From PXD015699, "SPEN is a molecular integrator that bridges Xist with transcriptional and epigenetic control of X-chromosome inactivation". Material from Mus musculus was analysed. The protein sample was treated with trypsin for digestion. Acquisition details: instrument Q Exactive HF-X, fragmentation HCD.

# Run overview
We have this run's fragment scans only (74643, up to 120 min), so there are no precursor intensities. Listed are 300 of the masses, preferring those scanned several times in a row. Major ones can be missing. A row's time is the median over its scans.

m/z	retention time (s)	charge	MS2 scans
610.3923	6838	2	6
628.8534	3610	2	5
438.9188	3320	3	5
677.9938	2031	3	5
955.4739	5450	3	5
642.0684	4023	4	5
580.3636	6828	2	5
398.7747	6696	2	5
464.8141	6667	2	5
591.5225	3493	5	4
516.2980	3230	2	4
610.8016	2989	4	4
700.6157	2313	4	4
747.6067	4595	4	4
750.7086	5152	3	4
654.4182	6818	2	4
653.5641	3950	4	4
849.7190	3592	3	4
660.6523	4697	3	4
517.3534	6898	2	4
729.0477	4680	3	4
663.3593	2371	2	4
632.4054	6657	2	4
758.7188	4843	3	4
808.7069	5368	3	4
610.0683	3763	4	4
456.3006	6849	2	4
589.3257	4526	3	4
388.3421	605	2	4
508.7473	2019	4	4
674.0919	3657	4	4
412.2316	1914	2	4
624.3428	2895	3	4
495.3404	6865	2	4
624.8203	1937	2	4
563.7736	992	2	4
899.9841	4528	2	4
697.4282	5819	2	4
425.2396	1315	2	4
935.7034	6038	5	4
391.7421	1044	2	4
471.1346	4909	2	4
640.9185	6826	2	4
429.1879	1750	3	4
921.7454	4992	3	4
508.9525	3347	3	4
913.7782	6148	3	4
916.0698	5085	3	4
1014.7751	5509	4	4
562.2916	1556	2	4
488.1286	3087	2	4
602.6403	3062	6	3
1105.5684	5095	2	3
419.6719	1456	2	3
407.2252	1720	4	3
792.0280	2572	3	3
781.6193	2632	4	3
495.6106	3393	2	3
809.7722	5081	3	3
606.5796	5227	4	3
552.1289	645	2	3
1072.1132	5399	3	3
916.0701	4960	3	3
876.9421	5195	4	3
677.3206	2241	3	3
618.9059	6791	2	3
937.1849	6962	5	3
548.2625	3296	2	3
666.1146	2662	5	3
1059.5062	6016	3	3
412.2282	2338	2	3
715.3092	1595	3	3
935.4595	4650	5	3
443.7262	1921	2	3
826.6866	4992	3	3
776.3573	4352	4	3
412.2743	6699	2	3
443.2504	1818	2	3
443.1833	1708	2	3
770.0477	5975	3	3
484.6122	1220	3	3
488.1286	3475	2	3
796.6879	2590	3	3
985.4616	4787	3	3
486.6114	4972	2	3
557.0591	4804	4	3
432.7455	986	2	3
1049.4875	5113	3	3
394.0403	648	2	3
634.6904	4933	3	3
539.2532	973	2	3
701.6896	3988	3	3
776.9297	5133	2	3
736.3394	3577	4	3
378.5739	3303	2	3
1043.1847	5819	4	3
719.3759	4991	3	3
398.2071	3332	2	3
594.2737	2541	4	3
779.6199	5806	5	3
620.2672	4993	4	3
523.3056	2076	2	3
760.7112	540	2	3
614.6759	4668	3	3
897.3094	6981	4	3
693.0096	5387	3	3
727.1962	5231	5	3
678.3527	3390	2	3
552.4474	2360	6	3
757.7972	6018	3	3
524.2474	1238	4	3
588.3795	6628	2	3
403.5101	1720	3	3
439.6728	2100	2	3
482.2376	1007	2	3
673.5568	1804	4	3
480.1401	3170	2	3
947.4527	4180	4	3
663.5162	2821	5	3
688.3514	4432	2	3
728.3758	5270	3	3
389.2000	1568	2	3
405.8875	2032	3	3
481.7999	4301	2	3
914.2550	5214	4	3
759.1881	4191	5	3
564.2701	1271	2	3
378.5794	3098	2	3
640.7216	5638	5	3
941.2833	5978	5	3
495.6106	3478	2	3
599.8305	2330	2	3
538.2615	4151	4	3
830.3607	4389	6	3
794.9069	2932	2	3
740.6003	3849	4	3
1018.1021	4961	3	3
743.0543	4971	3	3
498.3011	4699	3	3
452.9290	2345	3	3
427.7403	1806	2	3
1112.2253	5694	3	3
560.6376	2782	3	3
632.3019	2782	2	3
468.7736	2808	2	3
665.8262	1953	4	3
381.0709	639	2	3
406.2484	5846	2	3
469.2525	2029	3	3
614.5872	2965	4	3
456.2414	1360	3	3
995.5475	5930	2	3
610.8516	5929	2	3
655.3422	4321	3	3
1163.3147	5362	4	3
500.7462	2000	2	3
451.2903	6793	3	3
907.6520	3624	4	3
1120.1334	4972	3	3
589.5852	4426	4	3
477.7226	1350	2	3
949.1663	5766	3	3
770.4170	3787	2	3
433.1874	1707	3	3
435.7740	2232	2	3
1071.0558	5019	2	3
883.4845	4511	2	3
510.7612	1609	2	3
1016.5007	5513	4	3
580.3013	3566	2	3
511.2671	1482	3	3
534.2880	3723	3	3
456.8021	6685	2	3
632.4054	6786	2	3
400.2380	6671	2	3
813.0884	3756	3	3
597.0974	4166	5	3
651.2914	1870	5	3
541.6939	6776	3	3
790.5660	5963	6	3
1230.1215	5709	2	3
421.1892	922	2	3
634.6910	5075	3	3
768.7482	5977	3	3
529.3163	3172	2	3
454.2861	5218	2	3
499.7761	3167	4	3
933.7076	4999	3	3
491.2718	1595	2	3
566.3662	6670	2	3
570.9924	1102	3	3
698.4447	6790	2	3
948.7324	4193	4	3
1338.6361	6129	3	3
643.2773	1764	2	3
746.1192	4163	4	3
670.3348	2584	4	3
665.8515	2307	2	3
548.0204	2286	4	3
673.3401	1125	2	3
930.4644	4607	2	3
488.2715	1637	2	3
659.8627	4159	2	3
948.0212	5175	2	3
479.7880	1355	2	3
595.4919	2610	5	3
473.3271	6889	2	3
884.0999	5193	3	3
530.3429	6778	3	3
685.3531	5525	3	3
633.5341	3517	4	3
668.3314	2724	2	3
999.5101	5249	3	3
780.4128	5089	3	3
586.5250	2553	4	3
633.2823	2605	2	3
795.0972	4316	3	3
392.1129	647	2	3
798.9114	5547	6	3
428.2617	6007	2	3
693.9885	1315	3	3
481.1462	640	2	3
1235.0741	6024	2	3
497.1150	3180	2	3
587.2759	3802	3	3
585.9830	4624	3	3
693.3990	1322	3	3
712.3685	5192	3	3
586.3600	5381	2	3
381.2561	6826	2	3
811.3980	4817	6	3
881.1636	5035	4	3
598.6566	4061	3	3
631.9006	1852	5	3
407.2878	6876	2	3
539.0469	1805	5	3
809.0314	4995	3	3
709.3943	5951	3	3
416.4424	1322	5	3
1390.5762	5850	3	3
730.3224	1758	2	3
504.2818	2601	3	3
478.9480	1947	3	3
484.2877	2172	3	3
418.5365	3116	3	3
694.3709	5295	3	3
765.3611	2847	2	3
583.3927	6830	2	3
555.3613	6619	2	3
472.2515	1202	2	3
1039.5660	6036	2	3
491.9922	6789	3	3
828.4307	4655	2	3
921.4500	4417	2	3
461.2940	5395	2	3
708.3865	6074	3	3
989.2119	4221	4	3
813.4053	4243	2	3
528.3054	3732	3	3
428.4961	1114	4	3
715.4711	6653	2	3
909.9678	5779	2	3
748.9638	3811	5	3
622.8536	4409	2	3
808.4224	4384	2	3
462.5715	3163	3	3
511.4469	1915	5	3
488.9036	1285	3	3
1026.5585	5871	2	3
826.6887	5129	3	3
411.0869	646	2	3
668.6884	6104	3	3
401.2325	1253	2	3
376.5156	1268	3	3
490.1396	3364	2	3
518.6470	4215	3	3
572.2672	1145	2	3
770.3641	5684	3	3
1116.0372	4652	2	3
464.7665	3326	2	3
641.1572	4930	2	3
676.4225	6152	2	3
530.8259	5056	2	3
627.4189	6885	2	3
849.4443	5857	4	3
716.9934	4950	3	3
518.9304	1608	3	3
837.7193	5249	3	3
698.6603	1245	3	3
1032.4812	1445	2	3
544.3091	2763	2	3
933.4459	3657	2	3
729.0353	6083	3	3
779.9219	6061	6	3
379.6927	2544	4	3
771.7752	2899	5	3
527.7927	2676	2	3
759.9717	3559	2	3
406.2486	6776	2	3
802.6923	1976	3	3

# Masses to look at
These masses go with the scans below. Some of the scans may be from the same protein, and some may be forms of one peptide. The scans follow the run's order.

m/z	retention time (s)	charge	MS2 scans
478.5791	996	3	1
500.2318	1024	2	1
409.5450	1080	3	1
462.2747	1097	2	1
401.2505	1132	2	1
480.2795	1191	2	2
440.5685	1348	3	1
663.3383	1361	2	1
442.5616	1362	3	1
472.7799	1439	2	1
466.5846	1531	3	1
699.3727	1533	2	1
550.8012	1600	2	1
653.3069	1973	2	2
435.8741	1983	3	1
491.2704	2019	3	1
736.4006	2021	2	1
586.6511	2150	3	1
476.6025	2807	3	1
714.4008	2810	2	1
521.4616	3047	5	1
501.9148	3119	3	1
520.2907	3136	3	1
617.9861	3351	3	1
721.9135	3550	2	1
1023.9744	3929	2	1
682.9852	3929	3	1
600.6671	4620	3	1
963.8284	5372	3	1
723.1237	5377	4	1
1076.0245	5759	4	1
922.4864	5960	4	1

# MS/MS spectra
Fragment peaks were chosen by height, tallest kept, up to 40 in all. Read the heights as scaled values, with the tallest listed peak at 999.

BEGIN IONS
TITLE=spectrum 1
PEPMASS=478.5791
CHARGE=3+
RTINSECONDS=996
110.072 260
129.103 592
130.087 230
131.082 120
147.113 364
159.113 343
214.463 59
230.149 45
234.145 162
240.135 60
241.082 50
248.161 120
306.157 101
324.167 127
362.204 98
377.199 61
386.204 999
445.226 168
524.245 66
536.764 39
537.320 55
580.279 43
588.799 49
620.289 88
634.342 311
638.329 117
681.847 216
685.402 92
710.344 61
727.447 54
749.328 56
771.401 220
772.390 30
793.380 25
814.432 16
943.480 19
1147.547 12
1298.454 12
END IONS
Assignment: ASLREKEEESQK
Confidence: 99%
From: Uveal autoantigen with coiled-coil domains and ankyrin repeats (Uaca, Q8CGB3)
Fragment matches:
129.103: y1-H2O+
147.113: y1+
130.087: y1-NH3+
681.847: y11++
131.082: a2+
638.329: y10++
362.204: y3+
685.402: b6+
620.289: y5+
749.328: y6+
580.279: b10++
536.764: b9++
943.480: b8+
814.432: b7+
Likely co-fragmented peptide: SVHGTEVTK (2+), giving y2+ 248.161, b3+ 324.167, y6+ 634.342, b7+ 710.344, y7+ 771.401

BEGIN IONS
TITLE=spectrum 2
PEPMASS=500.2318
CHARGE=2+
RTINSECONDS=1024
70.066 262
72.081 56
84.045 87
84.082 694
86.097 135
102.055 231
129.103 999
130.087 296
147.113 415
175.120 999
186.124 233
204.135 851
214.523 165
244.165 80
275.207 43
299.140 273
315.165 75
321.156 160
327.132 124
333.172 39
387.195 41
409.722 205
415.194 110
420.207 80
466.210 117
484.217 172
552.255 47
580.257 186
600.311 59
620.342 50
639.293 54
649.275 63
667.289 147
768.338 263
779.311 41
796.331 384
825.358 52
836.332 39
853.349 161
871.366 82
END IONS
Assignment: RMYESEGK
Confidence: 99%
From: Uveal autoantigen with coiled-coil domains and ankyrin repeats (Uaca, Q8CGB3)
Fragment matches:
129.103: y1-H2O+
204.135: y2+
84.082: K-NH3 immonium
147.113: y1+
796.331: b6+
130.087: y1-NH3+
768.338: a6+
186.124: y2-H2O+
102.055: E immonium
580.257: b4+
853.349: b7+
667.289: b5+
84.045: E-H2O immonium
420.207: y4+
315.165: y3-H2O+
649.275: b5-H2O+
639.293: a5+
825.358: a7+
779.311: b6-NH3+
836.332: b7-NH3+

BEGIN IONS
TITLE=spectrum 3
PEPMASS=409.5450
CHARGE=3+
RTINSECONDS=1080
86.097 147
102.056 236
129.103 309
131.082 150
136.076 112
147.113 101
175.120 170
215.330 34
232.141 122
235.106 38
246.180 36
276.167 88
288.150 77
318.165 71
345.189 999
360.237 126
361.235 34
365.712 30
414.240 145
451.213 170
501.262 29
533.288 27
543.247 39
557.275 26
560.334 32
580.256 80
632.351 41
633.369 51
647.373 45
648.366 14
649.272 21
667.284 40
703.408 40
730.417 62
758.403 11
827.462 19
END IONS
Compared with scan 2, this peptide measures about 227.16 Da heavier. Shared peaks include scan 2's b4+, b5+ and y1+. Shifted by that mass: that scan's y4+ to 647.373 (y6+ here).
Assignment: RMYESEGKVK
Confidence: 99%
From: Uveal autoantigen with coiled-coil domains and ankyrin repeats (Uaca, Q8CGB3)
Fragment matches:
129.103: y1-H2O+
102.056: E immonium
451.213: b3+
136.076: Y immonium
147.113: y1+
580.256: b4+
288.150: b2+
647.373: y6+
667.284: b5+
246.180: y2+
560.334: y5+
649.272: b5-H2O+
758.403: y7-H2O+

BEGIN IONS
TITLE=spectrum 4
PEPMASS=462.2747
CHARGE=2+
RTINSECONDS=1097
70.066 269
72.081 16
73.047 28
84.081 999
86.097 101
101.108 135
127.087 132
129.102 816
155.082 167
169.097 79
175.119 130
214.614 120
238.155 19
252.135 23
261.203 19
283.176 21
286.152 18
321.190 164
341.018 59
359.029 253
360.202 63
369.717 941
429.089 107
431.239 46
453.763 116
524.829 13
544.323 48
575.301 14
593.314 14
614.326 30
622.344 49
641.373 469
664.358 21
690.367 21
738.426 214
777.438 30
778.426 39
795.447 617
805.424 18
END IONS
Assignment: KGPPLQQR
Confidence: 99%
From: Uveal autoantigen with coiled-coil domains and ankyrin repeats (Uaca, Q8CGB3)
Fragment matches:
84.081: K-NH3 immonium
369.717: y6++
795.447: y7+
641.373: y5+
70.066: P immonium
738.426: y6+
155.082: int(GP)
321.190: y5++
101.108: a1+
127.087: int(GP-CO)
175.119: y1+
453.763: precursor-NH3++
86.097: L/I immonium
169.097: b2-NH3+
544.323: y4+
431.239: y3+
778.426: y7-NH3+
252.135: int(GPP)
283.176: b3+
238.155: b5-H2O++
286.152: y2-NH3+

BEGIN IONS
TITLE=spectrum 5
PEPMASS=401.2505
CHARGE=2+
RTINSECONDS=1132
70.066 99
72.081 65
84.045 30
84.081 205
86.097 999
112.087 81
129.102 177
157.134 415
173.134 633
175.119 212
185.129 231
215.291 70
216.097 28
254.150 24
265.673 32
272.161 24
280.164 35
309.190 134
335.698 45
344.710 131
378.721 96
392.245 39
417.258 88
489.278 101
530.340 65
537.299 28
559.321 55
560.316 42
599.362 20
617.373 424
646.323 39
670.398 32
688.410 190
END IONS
Assignment: LASLNRK
Confidence: 75%
From: Uveal autoantigen with coiled-coil domains and ankyrin repeats (Uaca, Q8CGB3), if the peptide is right
Fragment matches:
86.097: L/I immonium
617.373: y5+
157.134: a2+
185.129: b2+
84.081: K-NH3 immonium
688.410: y6+
129.102: y1-H2O+
309.190: y5++
344.710: y6++
417.258: y3+
112.087: R-NH3 immonium
530.340: y4+
392.245: precursor-H2O++
670.398: y6-H2O+
265.673: y4++
254.150: b3-H2O+
272.161: b3+
599.362: y5-H2O+

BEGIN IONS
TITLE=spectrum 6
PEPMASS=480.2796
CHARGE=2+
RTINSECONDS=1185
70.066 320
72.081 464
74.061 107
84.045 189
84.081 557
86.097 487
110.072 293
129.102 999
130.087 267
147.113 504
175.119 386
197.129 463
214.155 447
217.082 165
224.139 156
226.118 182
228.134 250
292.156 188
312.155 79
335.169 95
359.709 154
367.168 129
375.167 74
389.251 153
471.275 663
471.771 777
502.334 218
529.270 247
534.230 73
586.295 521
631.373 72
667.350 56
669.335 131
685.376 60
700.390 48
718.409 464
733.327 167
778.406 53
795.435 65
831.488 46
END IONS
Assignment: QLSELNKK
Confidence: 99%
From: Uveal autoantigen with coiled-coil domains and ankyrin repeats (Uaca, Q8CGB3)
Fragment matches:
129.102: y1-H2O+
471.771: precursor-NH3++
471.275: precursor-H2O++
84.081: K-NH3 immonium
147.113: y1+
86.097: L/I immonium
718.409: y6+
214.155: a2+
130.087: y1-NH3+
228.134: int(LN)
502.334: y4+
84.045: E-H2O immonium
217.082: int(SE)
224.139: b2-H2O+
359.709: y6++
389.251: y3+
312.155: b3-NH3+
631.373: y5+
795.435: b7-H2O+
700.390: y6-H2O+
831.488: y7+

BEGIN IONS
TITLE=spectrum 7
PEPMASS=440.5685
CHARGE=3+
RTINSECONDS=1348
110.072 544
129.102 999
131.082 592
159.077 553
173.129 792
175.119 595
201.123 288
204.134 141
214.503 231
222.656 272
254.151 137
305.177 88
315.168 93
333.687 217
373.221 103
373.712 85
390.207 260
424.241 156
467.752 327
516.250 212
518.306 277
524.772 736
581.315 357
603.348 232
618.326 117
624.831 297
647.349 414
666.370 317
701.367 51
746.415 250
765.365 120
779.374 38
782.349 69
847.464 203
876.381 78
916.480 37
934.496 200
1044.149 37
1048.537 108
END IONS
Assignment: ASLNSTVEKTNR
Confidence: 99%
From: Uveal autoantigen with coiled-coil domains and ankyrin repeats (Uaca, Q8CGB3)
Fragment matches:
173.129: int(SL-CO)
524.772: y9++
175.119: y1+
131.082: a2+
159.077: b2+
647.349: y5+
581.315: y10++
467.752: y8++
624.831: y11++
201.123: int(SL)
518.306: y4+
390.207: y3+
746.415: y6+
847.464: y7+
934.496: y8+
254.151: b3-H2O+
1048.537: y9+
315.168: int(SLN)
373.712: y6++
916.480: y8-H2O+

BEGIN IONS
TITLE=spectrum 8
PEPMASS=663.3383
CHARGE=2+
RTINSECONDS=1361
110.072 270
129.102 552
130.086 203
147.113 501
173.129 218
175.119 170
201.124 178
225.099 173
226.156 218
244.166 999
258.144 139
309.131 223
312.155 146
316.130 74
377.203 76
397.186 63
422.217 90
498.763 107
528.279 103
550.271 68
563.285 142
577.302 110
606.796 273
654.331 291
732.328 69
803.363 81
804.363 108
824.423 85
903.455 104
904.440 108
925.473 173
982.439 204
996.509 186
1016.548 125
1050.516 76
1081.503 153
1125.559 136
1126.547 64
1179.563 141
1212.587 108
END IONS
Assignment: LSEATQRYTEK
Confidence: 99%
From: a variant or close relative of Uveal autoantigen with coiled-coil domains and ankyrin repeats (Uaca, Q8CGB3)
Fragment matches:
129.102: y1-H2O+
147.113: y1+
654.331: precursor-H2O++
606.796: y10++
173.129: a2+
130.086: y1-NH3+
996.509: y8+
201.124: b2+
925.473: y7+
312.155: b3-H2O+
563.285: y9++
1179.563: b10+
258.144: y2-H2O+
1125.559: y9+
1212.587: y10+
498.763: y8++
824.423: y6+
377.203: y3+
1050.516: b9+

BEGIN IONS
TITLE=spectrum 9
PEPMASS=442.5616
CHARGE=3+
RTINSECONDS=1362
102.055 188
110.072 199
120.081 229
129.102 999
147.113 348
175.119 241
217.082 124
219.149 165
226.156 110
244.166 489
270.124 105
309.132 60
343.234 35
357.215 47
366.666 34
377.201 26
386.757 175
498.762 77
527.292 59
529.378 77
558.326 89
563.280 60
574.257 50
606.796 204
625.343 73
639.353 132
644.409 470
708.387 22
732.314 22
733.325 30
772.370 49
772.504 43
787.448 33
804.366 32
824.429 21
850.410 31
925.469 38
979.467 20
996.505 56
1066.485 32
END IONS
The same neutral mass as scan 8, in a different charge state and at about the same time. Shared peaks include that scan's y1+, y3+, y6+, y7+, y8+, y8++, y9++ and y10++.
Assignment: LSEATQRYTEK
Confidence: 99%
From: a variant or close relative of Uveal autoantigen with coiled-coil domains and ankyrin repeats (Uaca, Q8CGB3)
Fragment matches:
129.102: y1-H2O+
147.113: y1+
606.796: y10++
102.055: E immonium
498.762: y8++
563.280: y9++
996.505: y8+
925.469: y7+
377.201: y3+
824.429: y6+
979.467: y8-NH3+

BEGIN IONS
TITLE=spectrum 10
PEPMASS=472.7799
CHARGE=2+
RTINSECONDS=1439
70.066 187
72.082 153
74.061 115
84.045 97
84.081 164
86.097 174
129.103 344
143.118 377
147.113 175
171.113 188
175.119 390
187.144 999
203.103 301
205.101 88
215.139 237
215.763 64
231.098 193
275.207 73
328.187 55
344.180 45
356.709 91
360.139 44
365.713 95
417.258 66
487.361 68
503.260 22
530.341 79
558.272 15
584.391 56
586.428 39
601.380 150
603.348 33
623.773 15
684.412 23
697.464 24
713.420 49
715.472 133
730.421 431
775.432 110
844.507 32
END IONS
Assignment: TIEALKNR
Confidence: 99%
From: Uveal autoantigen with coiled-coil domains and ankyrin repeats (Uaca, Q8CGB3)
Fragment matches:
187.144: a2+
730.421: y6+
175.119: y1+
215.139: b2+
86.097: L/I immonium
84.081: K-NH3 immonium
601.380: y5+
74.061: a1+
84.045: E-H2O immonium
365.713: y6++
356.709: y6-H2O++
530.341: y4+
417.258: y3+
344.180: b3+

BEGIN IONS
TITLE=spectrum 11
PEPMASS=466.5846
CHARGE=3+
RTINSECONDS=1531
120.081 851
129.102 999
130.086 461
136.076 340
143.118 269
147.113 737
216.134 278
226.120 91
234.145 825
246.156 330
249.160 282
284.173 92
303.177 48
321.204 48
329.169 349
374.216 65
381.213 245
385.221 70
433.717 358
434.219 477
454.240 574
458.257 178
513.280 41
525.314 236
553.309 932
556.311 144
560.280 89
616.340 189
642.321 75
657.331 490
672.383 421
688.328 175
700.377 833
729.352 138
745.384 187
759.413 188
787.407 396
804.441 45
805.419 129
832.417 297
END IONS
Assignment: GLKEQLSEQTHK
Confidence: 99%
From: Uveal autoantigen with coiled-coil domains and ankyrin repeats (Uaca, Q8CGB3)
Fragment matches:
129.102: y1-H2O+
147.113: y1+
130.086: y1-NH3+
143.118: a2+
556.311: b5+
729.352: y6+
284.173: y2+
642.321: y5+
385.221: y3+
513.280: y4+

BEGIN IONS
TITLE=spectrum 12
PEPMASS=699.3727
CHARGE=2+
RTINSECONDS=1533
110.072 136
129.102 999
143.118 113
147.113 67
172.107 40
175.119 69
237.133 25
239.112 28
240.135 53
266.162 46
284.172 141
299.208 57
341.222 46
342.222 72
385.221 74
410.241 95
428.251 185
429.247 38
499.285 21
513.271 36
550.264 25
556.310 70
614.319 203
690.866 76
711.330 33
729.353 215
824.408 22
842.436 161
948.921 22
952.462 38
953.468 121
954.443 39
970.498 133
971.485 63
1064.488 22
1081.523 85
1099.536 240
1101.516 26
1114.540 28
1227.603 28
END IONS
Same neutral mass as scan 11, at another charge and at about the same time. Recurring here: that scan's b5+, y1+, y2+, y3+ and y6+.
Assignment: GLKEQLSEQTHK
Confidence: 99%
From: Uveal autoantigen with coiled-coil domains and ankyrin repeats (Uaca, Q8CGB3)
Fragment matches:
129.102: y1-H2O+
1099.536: y9+
729.353: y6+
614.319: y10++
428.251: b4+
842.436: y7+
284.172: y2+
110.072: H immonium
970.498: y8+
953.468: y8-NH3+
143.118: a2+
410.241: b4-H2O+
1081.523: y9-H2O+
690.866: precursor-NH3++
385.221: y3+
556.310: b5+
147.113: y1+
299.208: b3+
266.162: y2-H2O+
239.112: int(TH)
499.285: int(LKEQ)

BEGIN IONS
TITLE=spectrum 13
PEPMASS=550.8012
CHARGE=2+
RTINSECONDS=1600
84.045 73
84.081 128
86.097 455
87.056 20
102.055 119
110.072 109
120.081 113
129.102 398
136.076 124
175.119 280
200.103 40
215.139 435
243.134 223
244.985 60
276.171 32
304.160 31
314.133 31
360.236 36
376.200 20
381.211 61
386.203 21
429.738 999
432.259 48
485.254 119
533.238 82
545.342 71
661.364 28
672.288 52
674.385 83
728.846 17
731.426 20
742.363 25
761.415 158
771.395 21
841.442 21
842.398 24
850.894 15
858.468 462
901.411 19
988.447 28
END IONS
Assignment: LEPSELKER
Confidence: 99%
From: Serine/arginine repetitive matrix protein 2 (Srrm2, Q8BTI8)
Fragment matches:
429.738: y7++
858.468: y7+
86.097: L/I immonium
215.139: a2+
175.119: y1+
243.134: b2+
761.415: y6+
84.081: K-NH3 immonium
485.254: y8-H2O++
102.055: E immonium
674.385: y5+
84.045: E-H2O immonium
545.342: y4+
381.211: y6++
432.259: y3+
304.160: y2+
314.133: int(EPS)
841.442: y7-NH3+

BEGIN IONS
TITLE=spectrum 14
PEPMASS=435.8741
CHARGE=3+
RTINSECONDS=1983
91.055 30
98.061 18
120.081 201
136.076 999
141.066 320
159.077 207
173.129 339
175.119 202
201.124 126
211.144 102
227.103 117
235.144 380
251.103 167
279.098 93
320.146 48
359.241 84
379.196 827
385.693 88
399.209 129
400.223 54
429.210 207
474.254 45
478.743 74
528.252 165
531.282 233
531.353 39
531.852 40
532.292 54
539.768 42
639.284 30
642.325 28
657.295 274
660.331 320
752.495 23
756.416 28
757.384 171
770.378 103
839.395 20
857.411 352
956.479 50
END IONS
Assignment: ADYVSLEEHSR
Confidence: 99%
From: Uveal autoantigen with coiled-coil domains and ankyrin repeats (Uaca, Q8CGB3)
Fragment matches:
136.076: Y immonium
857.411: y7+
173.129: int(SL-CO)
657.295: y5+
159.077: a2+
429.210: y7++
175.119: y1+
251.103: int(DY-CO)
528.252: y4+
399.209: y3+
201.124: int(SL)
770.378: y6+
279.098: int(DY)
385.693: y6++
478.743: y8++
956.479: y8+
320.146: y5-H2O++
639.284: y5-H2O+
839.395: y7-H2O+

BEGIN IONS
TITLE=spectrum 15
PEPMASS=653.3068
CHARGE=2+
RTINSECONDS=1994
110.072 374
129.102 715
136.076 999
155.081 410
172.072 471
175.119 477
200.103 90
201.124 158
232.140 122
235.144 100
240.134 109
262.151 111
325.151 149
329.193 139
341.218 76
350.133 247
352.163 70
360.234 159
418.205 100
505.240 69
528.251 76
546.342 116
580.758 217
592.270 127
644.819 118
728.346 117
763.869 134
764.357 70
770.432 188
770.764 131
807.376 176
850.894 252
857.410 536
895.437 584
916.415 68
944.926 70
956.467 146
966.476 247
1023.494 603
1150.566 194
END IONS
The same neutral mass as scan 14, at another charge and at about the same time. Recurring here: scan 14's y1+, y4+, y7+ and y8+.
Assignment: ADYVSLEEHSR
Confidence: 98%
From: Uveal autoantigen with coiled-coil domains and ankyrin repeats (Uaca, Q8CGB3)
Fragment matches:
136.076: Y immonium
857.410: y7+
175.119: y1+
110.072: H immonium
350.133: b3+
956.467: y8+
262.151: y2+
528.251: y4+

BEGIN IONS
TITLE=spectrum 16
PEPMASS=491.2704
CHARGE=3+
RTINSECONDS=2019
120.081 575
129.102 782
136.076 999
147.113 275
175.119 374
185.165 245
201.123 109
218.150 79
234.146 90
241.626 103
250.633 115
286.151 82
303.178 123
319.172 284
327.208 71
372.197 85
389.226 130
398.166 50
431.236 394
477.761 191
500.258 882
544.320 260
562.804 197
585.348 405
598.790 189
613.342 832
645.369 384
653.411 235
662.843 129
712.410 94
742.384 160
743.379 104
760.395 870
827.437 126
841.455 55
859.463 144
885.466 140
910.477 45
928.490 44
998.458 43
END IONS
Assignment: RQSQLVDTLQQR
Confidence: 99%
From: Uveal autoantigen with coiled-coil domains and ankyrin repeats (Uaca, Q8CGB3)
Fragment matches:
500.258: b4+
760.395: y6+
613.342: b5+
585.348: a5+
431.236: y3+
645.369: y5+
175.119: y1+
544.320: y4+
742.384: y6-H2O+
859.463: y7+
827.437: b7+
303.178: y2+
250.633: b4++
241.626: b4-H2O++
712.410: b6+
372.197: b3+
286.151: y2-NH3+
841.455: y7-H2O+
910.477: b8-H2O+
928.490: b8+

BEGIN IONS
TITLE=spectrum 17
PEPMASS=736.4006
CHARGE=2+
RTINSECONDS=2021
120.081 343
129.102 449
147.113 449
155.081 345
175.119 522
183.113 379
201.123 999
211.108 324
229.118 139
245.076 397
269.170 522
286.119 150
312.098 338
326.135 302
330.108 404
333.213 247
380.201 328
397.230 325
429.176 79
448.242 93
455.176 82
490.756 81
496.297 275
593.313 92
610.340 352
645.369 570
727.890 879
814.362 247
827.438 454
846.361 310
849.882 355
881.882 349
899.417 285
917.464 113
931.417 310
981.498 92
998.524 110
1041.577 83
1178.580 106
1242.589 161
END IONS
The same neutral mass as scan 16, at another charge and at about the same time. Recurring here: scan 16's b7+, y1+ and y5+.
Assignment: RQSQLVDTLQQR
Confidence: 90%
From: Uveal autoantigen with coiled-coil domains and ankyrin repeats (Uaca, Q8CGB3)
Fragment matches:
727.890: precursor-NH3++
645.369: y5+
175.119: y1+
827.438: b7+
1041.577: b9+

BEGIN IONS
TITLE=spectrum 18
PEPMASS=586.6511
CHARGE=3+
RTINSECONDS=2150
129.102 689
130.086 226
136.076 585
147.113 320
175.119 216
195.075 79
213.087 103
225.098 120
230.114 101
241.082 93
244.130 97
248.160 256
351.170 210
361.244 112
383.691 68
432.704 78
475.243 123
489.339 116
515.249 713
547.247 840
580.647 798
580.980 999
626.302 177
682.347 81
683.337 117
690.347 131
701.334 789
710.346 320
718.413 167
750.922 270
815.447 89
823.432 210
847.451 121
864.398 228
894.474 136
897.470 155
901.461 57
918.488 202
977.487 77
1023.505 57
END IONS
Assignment: QEAERLLAENDKLTK
Confidence: 99%
From: Uveal autoantigen with coiled-coil domains and ankyrin repeats (Uaca, Q8CGB3)
Fragment matches:
580.980: precursor-NH3+++
580.647: precursor-H2O+++
129.102: y1-H2O+
147.113: y1+
710.346: b6-NH3+
750.922: y13++
248.160: y2+
130.086: y1-NH3+
823.432: b7-NH3+
918.488: y8+
626.302: b11-H2O++
718.413: y6+
894.474: b8-NH3+
690.347: b12-H2O++
847.451: y7+
489.339: y4+
361.244: y3+
230.114: a2+
241.082: b2-NH3+
815.447: y14++
1023.505: b9-NH3+
901.461: y8-NH3+
Likely co-fragmented peptide: KDPVNETLYPEHYR (3+), giving y1+ 175.119, b2+ 244.130, y3+ 475.243, b6+ 683.337, y5+ 701.334, y6+ 864.398, b8+ 897.470, y7+ 977.487

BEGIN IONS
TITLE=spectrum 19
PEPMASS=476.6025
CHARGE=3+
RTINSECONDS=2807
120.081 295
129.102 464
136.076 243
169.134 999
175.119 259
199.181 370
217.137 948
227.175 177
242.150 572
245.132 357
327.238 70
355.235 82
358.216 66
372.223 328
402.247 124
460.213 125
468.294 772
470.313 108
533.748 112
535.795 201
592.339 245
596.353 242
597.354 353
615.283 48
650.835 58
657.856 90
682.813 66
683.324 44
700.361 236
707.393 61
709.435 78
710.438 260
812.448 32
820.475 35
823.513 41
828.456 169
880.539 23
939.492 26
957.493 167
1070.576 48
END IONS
Assignment: LMLLEKDVNPGAK
Confidence: 99%
From: Serine/arginine repetitive matrix protein 2 (Srrm2, Q8BTI8)
Fragment matches:
217.137: a2+
129.102: y1-H2O+
245.132: b2+
372.223: y4+
592.339: y11++
700.361: y7+
535.795: y10++
828.456: y8+
957.493: y9+
657.856: y12++
358.216: b3+
1070.576: y10+
939.492: y9-H2O+
Likely co-fragmented peptide: AGLLQPPVR (2+), giving y1+ 175.119, b3+ 242.150, b4+ 355.235, y4+ 468.294, y5+ 596.353, y6+ 709.435

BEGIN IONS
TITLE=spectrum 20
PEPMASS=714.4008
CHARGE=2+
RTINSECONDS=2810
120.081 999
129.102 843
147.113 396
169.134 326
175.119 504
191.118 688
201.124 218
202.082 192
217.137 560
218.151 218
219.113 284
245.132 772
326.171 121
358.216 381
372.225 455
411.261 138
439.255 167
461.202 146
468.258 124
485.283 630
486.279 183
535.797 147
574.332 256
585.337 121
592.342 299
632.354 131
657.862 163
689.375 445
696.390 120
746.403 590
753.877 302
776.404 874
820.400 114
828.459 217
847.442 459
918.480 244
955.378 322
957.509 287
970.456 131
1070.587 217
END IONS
The same neutral mass as scan 19, at another charge and at about the same time. Recurring here: scan 19's b3+, y4+, y8+, y9+, y10+, y10++, y11++ and y12++.
Assignment: LMLLEKDVNPGAK
Confidence: 99%
From: Serine/arginine repetitive matrix protein 2 (Srrm2, Q8BTI8)
Fragment matches:
129.102: y1-H2O+
245.132: b2+
217.137: a2+
372.225: y4+
147.113: y1+
358.216: b3+
592.342: y11++
957.509: y9+
218.151: y2+
201.124: y2-NH3+
1070.587: y10+
828.459: y8+
657.862: y12++
535.797: y10++
585.337: y6+

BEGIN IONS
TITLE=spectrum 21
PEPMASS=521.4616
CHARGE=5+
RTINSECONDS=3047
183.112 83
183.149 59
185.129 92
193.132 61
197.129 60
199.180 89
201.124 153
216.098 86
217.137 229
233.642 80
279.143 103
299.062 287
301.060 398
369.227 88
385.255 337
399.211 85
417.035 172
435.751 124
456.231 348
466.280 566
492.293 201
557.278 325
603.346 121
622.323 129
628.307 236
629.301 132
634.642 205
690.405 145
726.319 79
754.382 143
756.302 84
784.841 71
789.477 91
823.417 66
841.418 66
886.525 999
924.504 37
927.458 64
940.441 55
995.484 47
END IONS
Assignment: (pyro)-QMQTHFLALKEHLTNEAATGSHR
Confidence: 90%
From: Uveal autoantigen with coiled-coil domains and ankyrin repeats (Uaca, Q8CGB3)
Fragment matches:
456.231: y4+
557.278: y5+
628.307: y6+
279.143: y5++
399.211: y3+
756.302: b6+
823.417: y15-H2O++
940.441: b8+
924.504: y17++

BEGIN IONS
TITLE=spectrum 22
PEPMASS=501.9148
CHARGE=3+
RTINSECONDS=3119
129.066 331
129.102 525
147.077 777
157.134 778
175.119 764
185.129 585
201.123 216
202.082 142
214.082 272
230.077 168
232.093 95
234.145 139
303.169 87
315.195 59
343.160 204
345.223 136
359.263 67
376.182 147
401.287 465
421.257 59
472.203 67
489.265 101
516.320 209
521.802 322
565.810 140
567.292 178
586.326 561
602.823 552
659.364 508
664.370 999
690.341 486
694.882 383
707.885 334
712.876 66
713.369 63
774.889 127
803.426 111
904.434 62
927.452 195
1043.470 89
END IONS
Assignment: NDLETQISNLNDK
Confidence: 90%
From: Uveal autoantigen with coiled-coil domains and ankyrin repeats (Uaca, Q8CGB3)
Fragment matches:
129.102: y1-H2O+
690.341: y6+
343.160: b3+
230.077: b2+
376.182: y3+
202.082: a2+
803.426: y7+
489.265: y4+
472.203: b4+

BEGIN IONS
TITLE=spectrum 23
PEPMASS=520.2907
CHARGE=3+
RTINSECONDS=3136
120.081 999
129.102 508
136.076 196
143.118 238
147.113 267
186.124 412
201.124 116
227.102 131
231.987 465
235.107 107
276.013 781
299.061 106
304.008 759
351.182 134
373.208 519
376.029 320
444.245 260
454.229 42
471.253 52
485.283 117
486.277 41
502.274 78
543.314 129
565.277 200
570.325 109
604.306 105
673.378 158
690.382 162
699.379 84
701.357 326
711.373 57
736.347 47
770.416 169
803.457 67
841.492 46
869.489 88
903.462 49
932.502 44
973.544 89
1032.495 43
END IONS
Assignment: NVSRLEAVFVAPEK
Confidence: 99%
From: Uveal autoantigen with coiled-coil domains and ankyrin repeats (Uaca, Q8CGB3)
Fragment matches:
120.081: F immonium
373.208: y3+
129.102: y1-H2O+
186.124: a2+
147.113: y1+
444.245: y4+
770.416: b7+
690.382: y6+
673.378: y12++
543.314: y5+
869.489: b8+
699.379: b6+
841.492: a8+

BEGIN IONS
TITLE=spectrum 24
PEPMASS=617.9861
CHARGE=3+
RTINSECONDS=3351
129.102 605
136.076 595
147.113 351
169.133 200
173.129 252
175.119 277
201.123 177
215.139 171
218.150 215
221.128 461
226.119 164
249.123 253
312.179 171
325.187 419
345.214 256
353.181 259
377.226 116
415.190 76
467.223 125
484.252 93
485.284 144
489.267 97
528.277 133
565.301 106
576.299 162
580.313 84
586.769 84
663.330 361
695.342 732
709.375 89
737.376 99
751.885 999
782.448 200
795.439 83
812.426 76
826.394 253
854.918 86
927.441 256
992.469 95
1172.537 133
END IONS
Assignment: QALNGLSQLTYSSGSPTK
Confidence: 99%
From: Uveal autoantigen with coiled-coil domains and ankyrin repeats (Uaca, Q8CGB3)
Fragment matches:
129.102: y1-H2O+
136.076: Y immonium
663.330: y7+
147.113: y1+
345.214: y3+
927.441: y9+
826.394: y8+
576.299: y6+
467.223: b5-NH3+
489.267: y5+
484.252: b5+
580.313: b6-NH3+
812.426: b8+

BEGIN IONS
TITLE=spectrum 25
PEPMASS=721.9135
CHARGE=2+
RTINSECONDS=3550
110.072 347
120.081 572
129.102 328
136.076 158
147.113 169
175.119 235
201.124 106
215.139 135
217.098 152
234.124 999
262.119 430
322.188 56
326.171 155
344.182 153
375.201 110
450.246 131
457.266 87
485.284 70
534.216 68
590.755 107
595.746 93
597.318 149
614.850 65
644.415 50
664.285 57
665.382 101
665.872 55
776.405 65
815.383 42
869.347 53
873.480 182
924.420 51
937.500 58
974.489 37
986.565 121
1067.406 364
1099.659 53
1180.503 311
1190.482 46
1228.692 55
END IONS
Assignment: ITELLNDVERLK
Confidence: 99%
From: Uveal autoantigen with coiled-coil domains and ankyrin repeats (Uaca, Q8CGB3)
Fragment matches:
129.102: y1-H2O+
873.480: y7+
147.113: y1+
326.171: b3-H2O+
344.182: b3+
215.139: b2+
986.565: y8+
457.266: b4+
614.850: y10++
1228.692: y10+
644.415: y5+

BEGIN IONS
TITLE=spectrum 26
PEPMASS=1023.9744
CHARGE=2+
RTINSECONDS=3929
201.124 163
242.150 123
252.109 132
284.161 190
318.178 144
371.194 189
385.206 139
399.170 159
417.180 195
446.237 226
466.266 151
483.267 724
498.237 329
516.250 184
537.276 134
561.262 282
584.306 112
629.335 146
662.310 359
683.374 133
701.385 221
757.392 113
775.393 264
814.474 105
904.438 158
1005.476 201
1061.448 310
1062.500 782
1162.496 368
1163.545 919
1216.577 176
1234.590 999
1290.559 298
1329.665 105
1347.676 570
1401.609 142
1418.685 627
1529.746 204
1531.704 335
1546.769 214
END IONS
Assignment: TPMSVLQQTGGSMMDGPGPR
Confidence: 90%
From: Serine/arginine repetitive matrix protein 2 (Srrm2, Q8BTI8)
Fragment matches:
483.267: y5+
1162.496: y12+
1531.704: y15+
498.237: b5-H2O+
1061.448: y11+
1290.559: y13+
417.180: b4+
516.250: b5+
399.170: b4-H2O+
629.335: b6+
1401.609: y14-NH3+
757.392: b7+
Likely co-fragmented peptide: VTTSLQALATGTELTDQNGK (2+), giving b2+ 201.124, y3+ 318.178, y4+ 446.237, y5+ 561.262, y6+ 662.310, b7+ 701.385, y7+ 775.393, y8+ 904.438, y10+ 1062.500, y12+ 1234.590, y13+ 1347.676, y15+ 1546.769

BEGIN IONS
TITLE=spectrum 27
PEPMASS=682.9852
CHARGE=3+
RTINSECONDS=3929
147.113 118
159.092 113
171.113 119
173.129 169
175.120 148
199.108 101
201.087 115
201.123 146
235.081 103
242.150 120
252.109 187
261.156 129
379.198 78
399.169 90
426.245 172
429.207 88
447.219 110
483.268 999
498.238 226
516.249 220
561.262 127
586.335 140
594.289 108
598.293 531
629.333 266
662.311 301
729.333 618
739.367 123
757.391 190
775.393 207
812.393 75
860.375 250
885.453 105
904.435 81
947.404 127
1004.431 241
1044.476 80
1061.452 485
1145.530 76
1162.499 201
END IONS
The same neutral mass as scan 26, in a different charge state and at about the same time. The peaks in common include scan 26's b5+, b6+, b7+, y5+, y11+ and y12+.
Assignment: TPMSVLQQTGGSMMDGPGPR
Confidence: 99%
From: Serine/arginine repetitive matrix protein 2 (Srrm2, Q8BTI8)
Fragment matches:
483.268: y5+
729.333: y7+
598.293: y6+
1061.452: y11+
629.333: b6+
860.375: y8+
1004.431: y10+
498.238: b5-H2O+
516.249: b5+
1162.499: y12+
757.391: b7+
426.245: y4+
175.120: y1+
947.404: y9+
242.150: int(LQ)
171.113: a2+
885.453: b8+
199.108: b2+
399.169: b4-H2O+
Likely co-fragmented peptide: VTTSLQALATGTELTDQNGK (3+), giving y1+ 147.113, b2+ 201.123, y5+ 561.262, y6+ 662.311, y7+ 775.393, y8+ 904.435

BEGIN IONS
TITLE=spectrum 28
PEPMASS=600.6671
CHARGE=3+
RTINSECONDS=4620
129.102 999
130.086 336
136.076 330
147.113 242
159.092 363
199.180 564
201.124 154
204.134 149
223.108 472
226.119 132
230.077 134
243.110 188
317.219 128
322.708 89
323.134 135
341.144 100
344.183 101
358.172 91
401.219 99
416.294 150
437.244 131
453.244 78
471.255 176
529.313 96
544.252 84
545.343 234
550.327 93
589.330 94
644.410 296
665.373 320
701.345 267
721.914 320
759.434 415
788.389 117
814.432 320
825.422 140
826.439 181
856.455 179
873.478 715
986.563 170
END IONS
Against scan 25, this peptide measures about 357.17 Da heavier. Shared peaks include that scan's y1+, y5+, y7+ and y8+. Moved by the same mass: scan 25's b3+ to 701.345 (b6+ here), b4+ to 814.432 (b7+ here).
Assignment: DNKITELLNDVERLK
Confidence: 99%
From: Uveal autoantigen with coiled-coil domains and ankyrin repeats (Uaca, Q8CGB3)
Fragment matches:
129.102: y1-H2O+
873.478: y7+
759.434: y6+
130.086: y1-NH3+
721.914: y12++
665.373: y11++
814.432: b7+
644.410: y5+
701.345: b6+
147.113: y1+
545.343: y4+
856.455: y7-NH3+
471.255: b4+
986.563: y8+
416.294: y3+
230.077: b2+
437.244: y7++
344.183: int(ITE)
341.144: b3-NH3+
550.327: y9++
358.172: b3+
322.708: y5++
453.244: b4-H2O+

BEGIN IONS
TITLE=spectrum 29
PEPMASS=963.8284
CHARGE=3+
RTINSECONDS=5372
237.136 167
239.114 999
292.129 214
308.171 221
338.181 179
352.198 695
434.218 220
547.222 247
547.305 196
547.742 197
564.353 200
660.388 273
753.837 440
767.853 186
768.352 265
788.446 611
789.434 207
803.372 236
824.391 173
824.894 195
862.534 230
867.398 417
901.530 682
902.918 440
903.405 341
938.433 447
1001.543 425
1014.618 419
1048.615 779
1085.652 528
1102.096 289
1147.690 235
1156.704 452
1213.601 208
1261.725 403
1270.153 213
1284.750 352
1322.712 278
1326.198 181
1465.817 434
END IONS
Assignment: THLLSAAQGHMDEDVQAALLQIIQMR
Confidence: 90%
From: Uveal autoantigen with coiled-coil domains and ankyrin repeats (Uaca, Q8CGB3)
Fragment matches:
239.114: b2+
352.198: b3+
901.530: y7+
788.446: y6+
1085.652: y9+
938.433: b18++
753.837: b14++
902.918: b17++
1014.618: y8+
867.398: b16++
1284.750: y11+
660.388: y5+
803.372: b15++
434.218: y3+
547.305: y4+
1326.198: y24++
Likely co-fragmented peptide: GLYQGFNVSVQGIIIYR (2+), giving y2+ 338.181, y4+ 564.353, y9+ 1048.615, y10+ 1147.690, y11+ 1261.725, y13+ 1465.817

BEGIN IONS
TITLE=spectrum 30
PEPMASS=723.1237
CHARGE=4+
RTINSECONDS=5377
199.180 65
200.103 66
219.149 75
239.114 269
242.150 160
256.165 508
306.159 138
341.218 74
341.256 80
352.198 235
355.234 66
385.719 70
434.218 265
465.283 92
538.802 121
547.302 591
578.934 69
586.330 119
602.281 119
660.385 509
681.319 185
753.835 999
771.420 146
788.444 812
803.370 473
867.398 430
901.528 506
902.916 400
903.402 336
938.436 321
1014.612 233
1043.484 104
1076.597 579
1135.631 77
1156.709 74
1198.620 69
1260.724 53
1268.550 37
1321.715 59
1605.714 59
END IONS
Same neutral mass as scan 29, at another charge and at about the same time. Recurring here: scan 29's b17++, b18++, y3+, y4+, y5+, y6+, y7+ and y8+.
Assignment: THLLSAAQGHMDEDVQAALLQIIQMR
Confidence: 99%
From: Uveal autoantigen with coiled-coil domains and ankyrin repeats (Uaca, Q8CGB3)
Fragment matches:
753.835: b14++
788.444: y6+
547.302: y4+
660.385: y5+
256.165: int(AAL)
901.528: y7+
803.370: b15++
867.398: b16++
902.916: b17++
938.436: b18++
239.114: b2+
434.218: y3+
352.198: b3+
1014.612: y8+
242.150: int(LQ)
771.420: y6-NH3+
306.159: y2+
602.281: b17+++
465.283: b4+
355.234: int(LLQ)
200.103: int(AQ)

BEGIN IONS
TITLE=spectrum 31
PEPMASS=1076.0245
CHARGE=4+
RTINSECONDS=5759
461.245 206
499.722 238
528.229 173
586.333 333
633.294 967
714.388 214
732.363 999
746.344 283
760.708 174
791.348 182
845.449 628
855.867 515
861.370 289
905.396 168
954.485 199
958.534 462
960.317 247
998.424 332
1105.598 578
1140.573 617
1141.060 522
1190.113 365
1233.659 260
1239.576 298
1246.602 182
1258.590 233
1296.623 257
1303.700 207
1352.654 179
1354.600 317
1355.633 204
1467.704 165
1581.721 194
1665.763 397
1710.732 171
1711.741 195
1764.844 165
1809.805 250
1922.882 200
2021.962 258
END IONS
Assignment: TALM(ox)LGCE(-h2o)YGCRDAVEVLVKNGADLTLLDALGHDSSYYAR
Confidence: 15%
Other possibilities: TALM(ox)LGCEYGCRD(-h2o)AVEVLVKNGADLTLLDALGHDSSYYAR 10%; T(-h2o)ALM(ox)LGCEYGCRDAVEVLVKNGADLTLLDALGHDSSYYAR 10%
From: Uveal autoantigen with coiled-coil domains and ankyrin repeats (Uaca, Q8CGB3), if the peptide is right
Fragment matches, taking the likeliest candidate:
1140.573: y21++
855.867: b16++
1190.113: y22++
998.424: y8+
1354.600: y12+
1239.576: y11+
861.370: y7+
746.344: y6+
2021.962: b19+
1809.805: b17+
499.722: y8++
1922.882: b18+
1711.741: b16+ 13C
791.348: b15++
1352.654: b38+++
760.708: y21+++
528.229: y9++
1710.732: b16+
905.396: b17++
1467.704: y13+

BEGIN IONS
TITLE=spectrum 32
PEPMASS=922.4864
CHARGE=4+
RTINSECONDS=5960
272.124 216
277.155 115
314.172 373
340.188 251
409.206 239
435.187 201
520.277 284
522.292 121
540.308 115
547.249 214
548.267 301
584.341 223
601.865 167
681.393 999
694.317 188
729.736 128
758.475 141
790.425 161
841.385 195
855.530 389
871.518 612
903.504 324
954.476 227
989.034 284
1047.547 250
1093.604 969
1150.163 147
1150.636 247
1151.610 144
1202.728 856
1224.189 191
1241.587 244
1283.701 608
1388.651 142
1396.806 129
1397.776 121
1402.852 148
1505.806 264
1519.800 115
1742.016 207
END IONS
Assignment: YLDGVPSSFQFFLPLGSGGALHLPASSFLPPPKDK
Confidence: 90%
From: Zinc finger protein GLIS2 (Glis2, Q8VDL9)
Fragment matches:
681.393: y6+
1093.604: y22++
1283.701: y12+
548.267: b5+
520.277: a5+
1241.587: b11+
584.341: y5+
272.124: int(DGV)
547.249: int(PSSFQ)
694.317: int(PSSFQF)
1388.651: b12+
277.155: b2+

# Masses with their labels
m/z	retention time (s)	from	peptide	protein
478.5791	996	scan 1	ASLREKEEESQK	Uaca
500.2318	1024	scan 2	RMYESEGK	Uaca
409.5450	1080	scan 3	RMYESEGKVK	Uaca
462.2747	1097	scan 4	KGPPLQQR	Uaca
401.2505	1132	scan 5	LASLNRK (uncertain)	Uaca, if the peptide is right
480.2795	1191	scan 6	QLSELNKK	Uaca
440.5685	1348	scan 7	ASLNSTVEKTNR	Uaca
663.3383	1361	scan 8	LSEATQRYTEK	a variant or close relative of Uaca
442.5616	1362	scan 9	LSEATQRYTEK	a variant or close relative of Uaca
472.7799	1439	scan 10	TIEALKNR	Uaca
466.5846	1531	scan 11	GLKEQLSEQTHK	Uaca
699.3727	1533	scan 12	GLKEQLSEQTHK	Uaca
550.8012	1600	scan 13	LEPSELKER	Srrm2
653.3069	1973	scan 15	ADYVSLEEHSR	Uaca
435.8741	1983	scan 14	ADYVSLEEHSR	Uaca
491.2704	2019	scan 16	RQSQLVDTLQQR	Uaca
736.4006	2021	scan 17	RQSQLVDTLQQR	Uaca
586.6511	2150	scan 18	QEAERLLAENDKLTK	Uaca
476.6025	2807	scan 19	LMLLEKDVNPGAK	Srrm2
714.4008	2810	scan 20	LMLLEKDVNPGAK	Srrm2
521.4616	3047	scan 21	(pyro)-QMQTHFLALKEHLTNEAATGSHR	Uaca
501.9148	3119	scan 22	NDLETQISNLNDK	Uaca
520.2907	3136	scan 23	NVSRLEAVFVAPEK	Uaca
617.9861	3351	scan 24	QALNGLSQLTYSSGSPTK	Uaca
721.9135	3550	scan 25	ITELLNDVERLK	Uaca
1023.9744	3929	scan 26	TPMSVLQQTGGSMMDGPGPR	Srrm2
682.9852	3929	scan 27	TPMSVLQQTGGSMMDGPGPR	Srrm2
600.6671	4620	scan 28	DNKITELLNDVERLK	Uaca
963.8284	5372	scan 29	THLLSAAQGHMDEDVQAALLQIIQMR	Uaca
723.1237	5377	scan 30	THLLSAAQGHMDEDVQAALLQIIQMR	Uaca
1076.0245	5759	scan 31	TALM(ox)LGCE(-h2o)YGCRDAVEVLVKNGADLTLLDALGHDSSYYAR (only a guess)	Uaca, if the peptide is right
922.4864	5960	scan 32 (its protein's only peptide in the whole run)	YLDGVPSSFQFFLPLGSGGALHLPASSFLPPPKDK	Glis2 (rests on one peptide)

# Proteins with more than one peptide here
- Scans 1, 2, 3, 4, 6, 7, 8, 9, 10, 11, 12, 14, 15, 16, 17, 18, 21, 22, 23, 24, 25, 28, 29 and 30: 19 peptides of Uveal autoantigen with coiled-coil domains and ankyrin repeats (Uaca, Q8CGB3) or of its close relatives. Scans 5 and 31 may belong here too.
- Scans 13, 19, 20, 26 and 27: 3 peptides of Serine/arginine repetitive matrix protein 2 (Srrm2, Q8BTI8). These scans cover residues 96-108, 1124-1132 and 2096-2115 of its 2703 residues.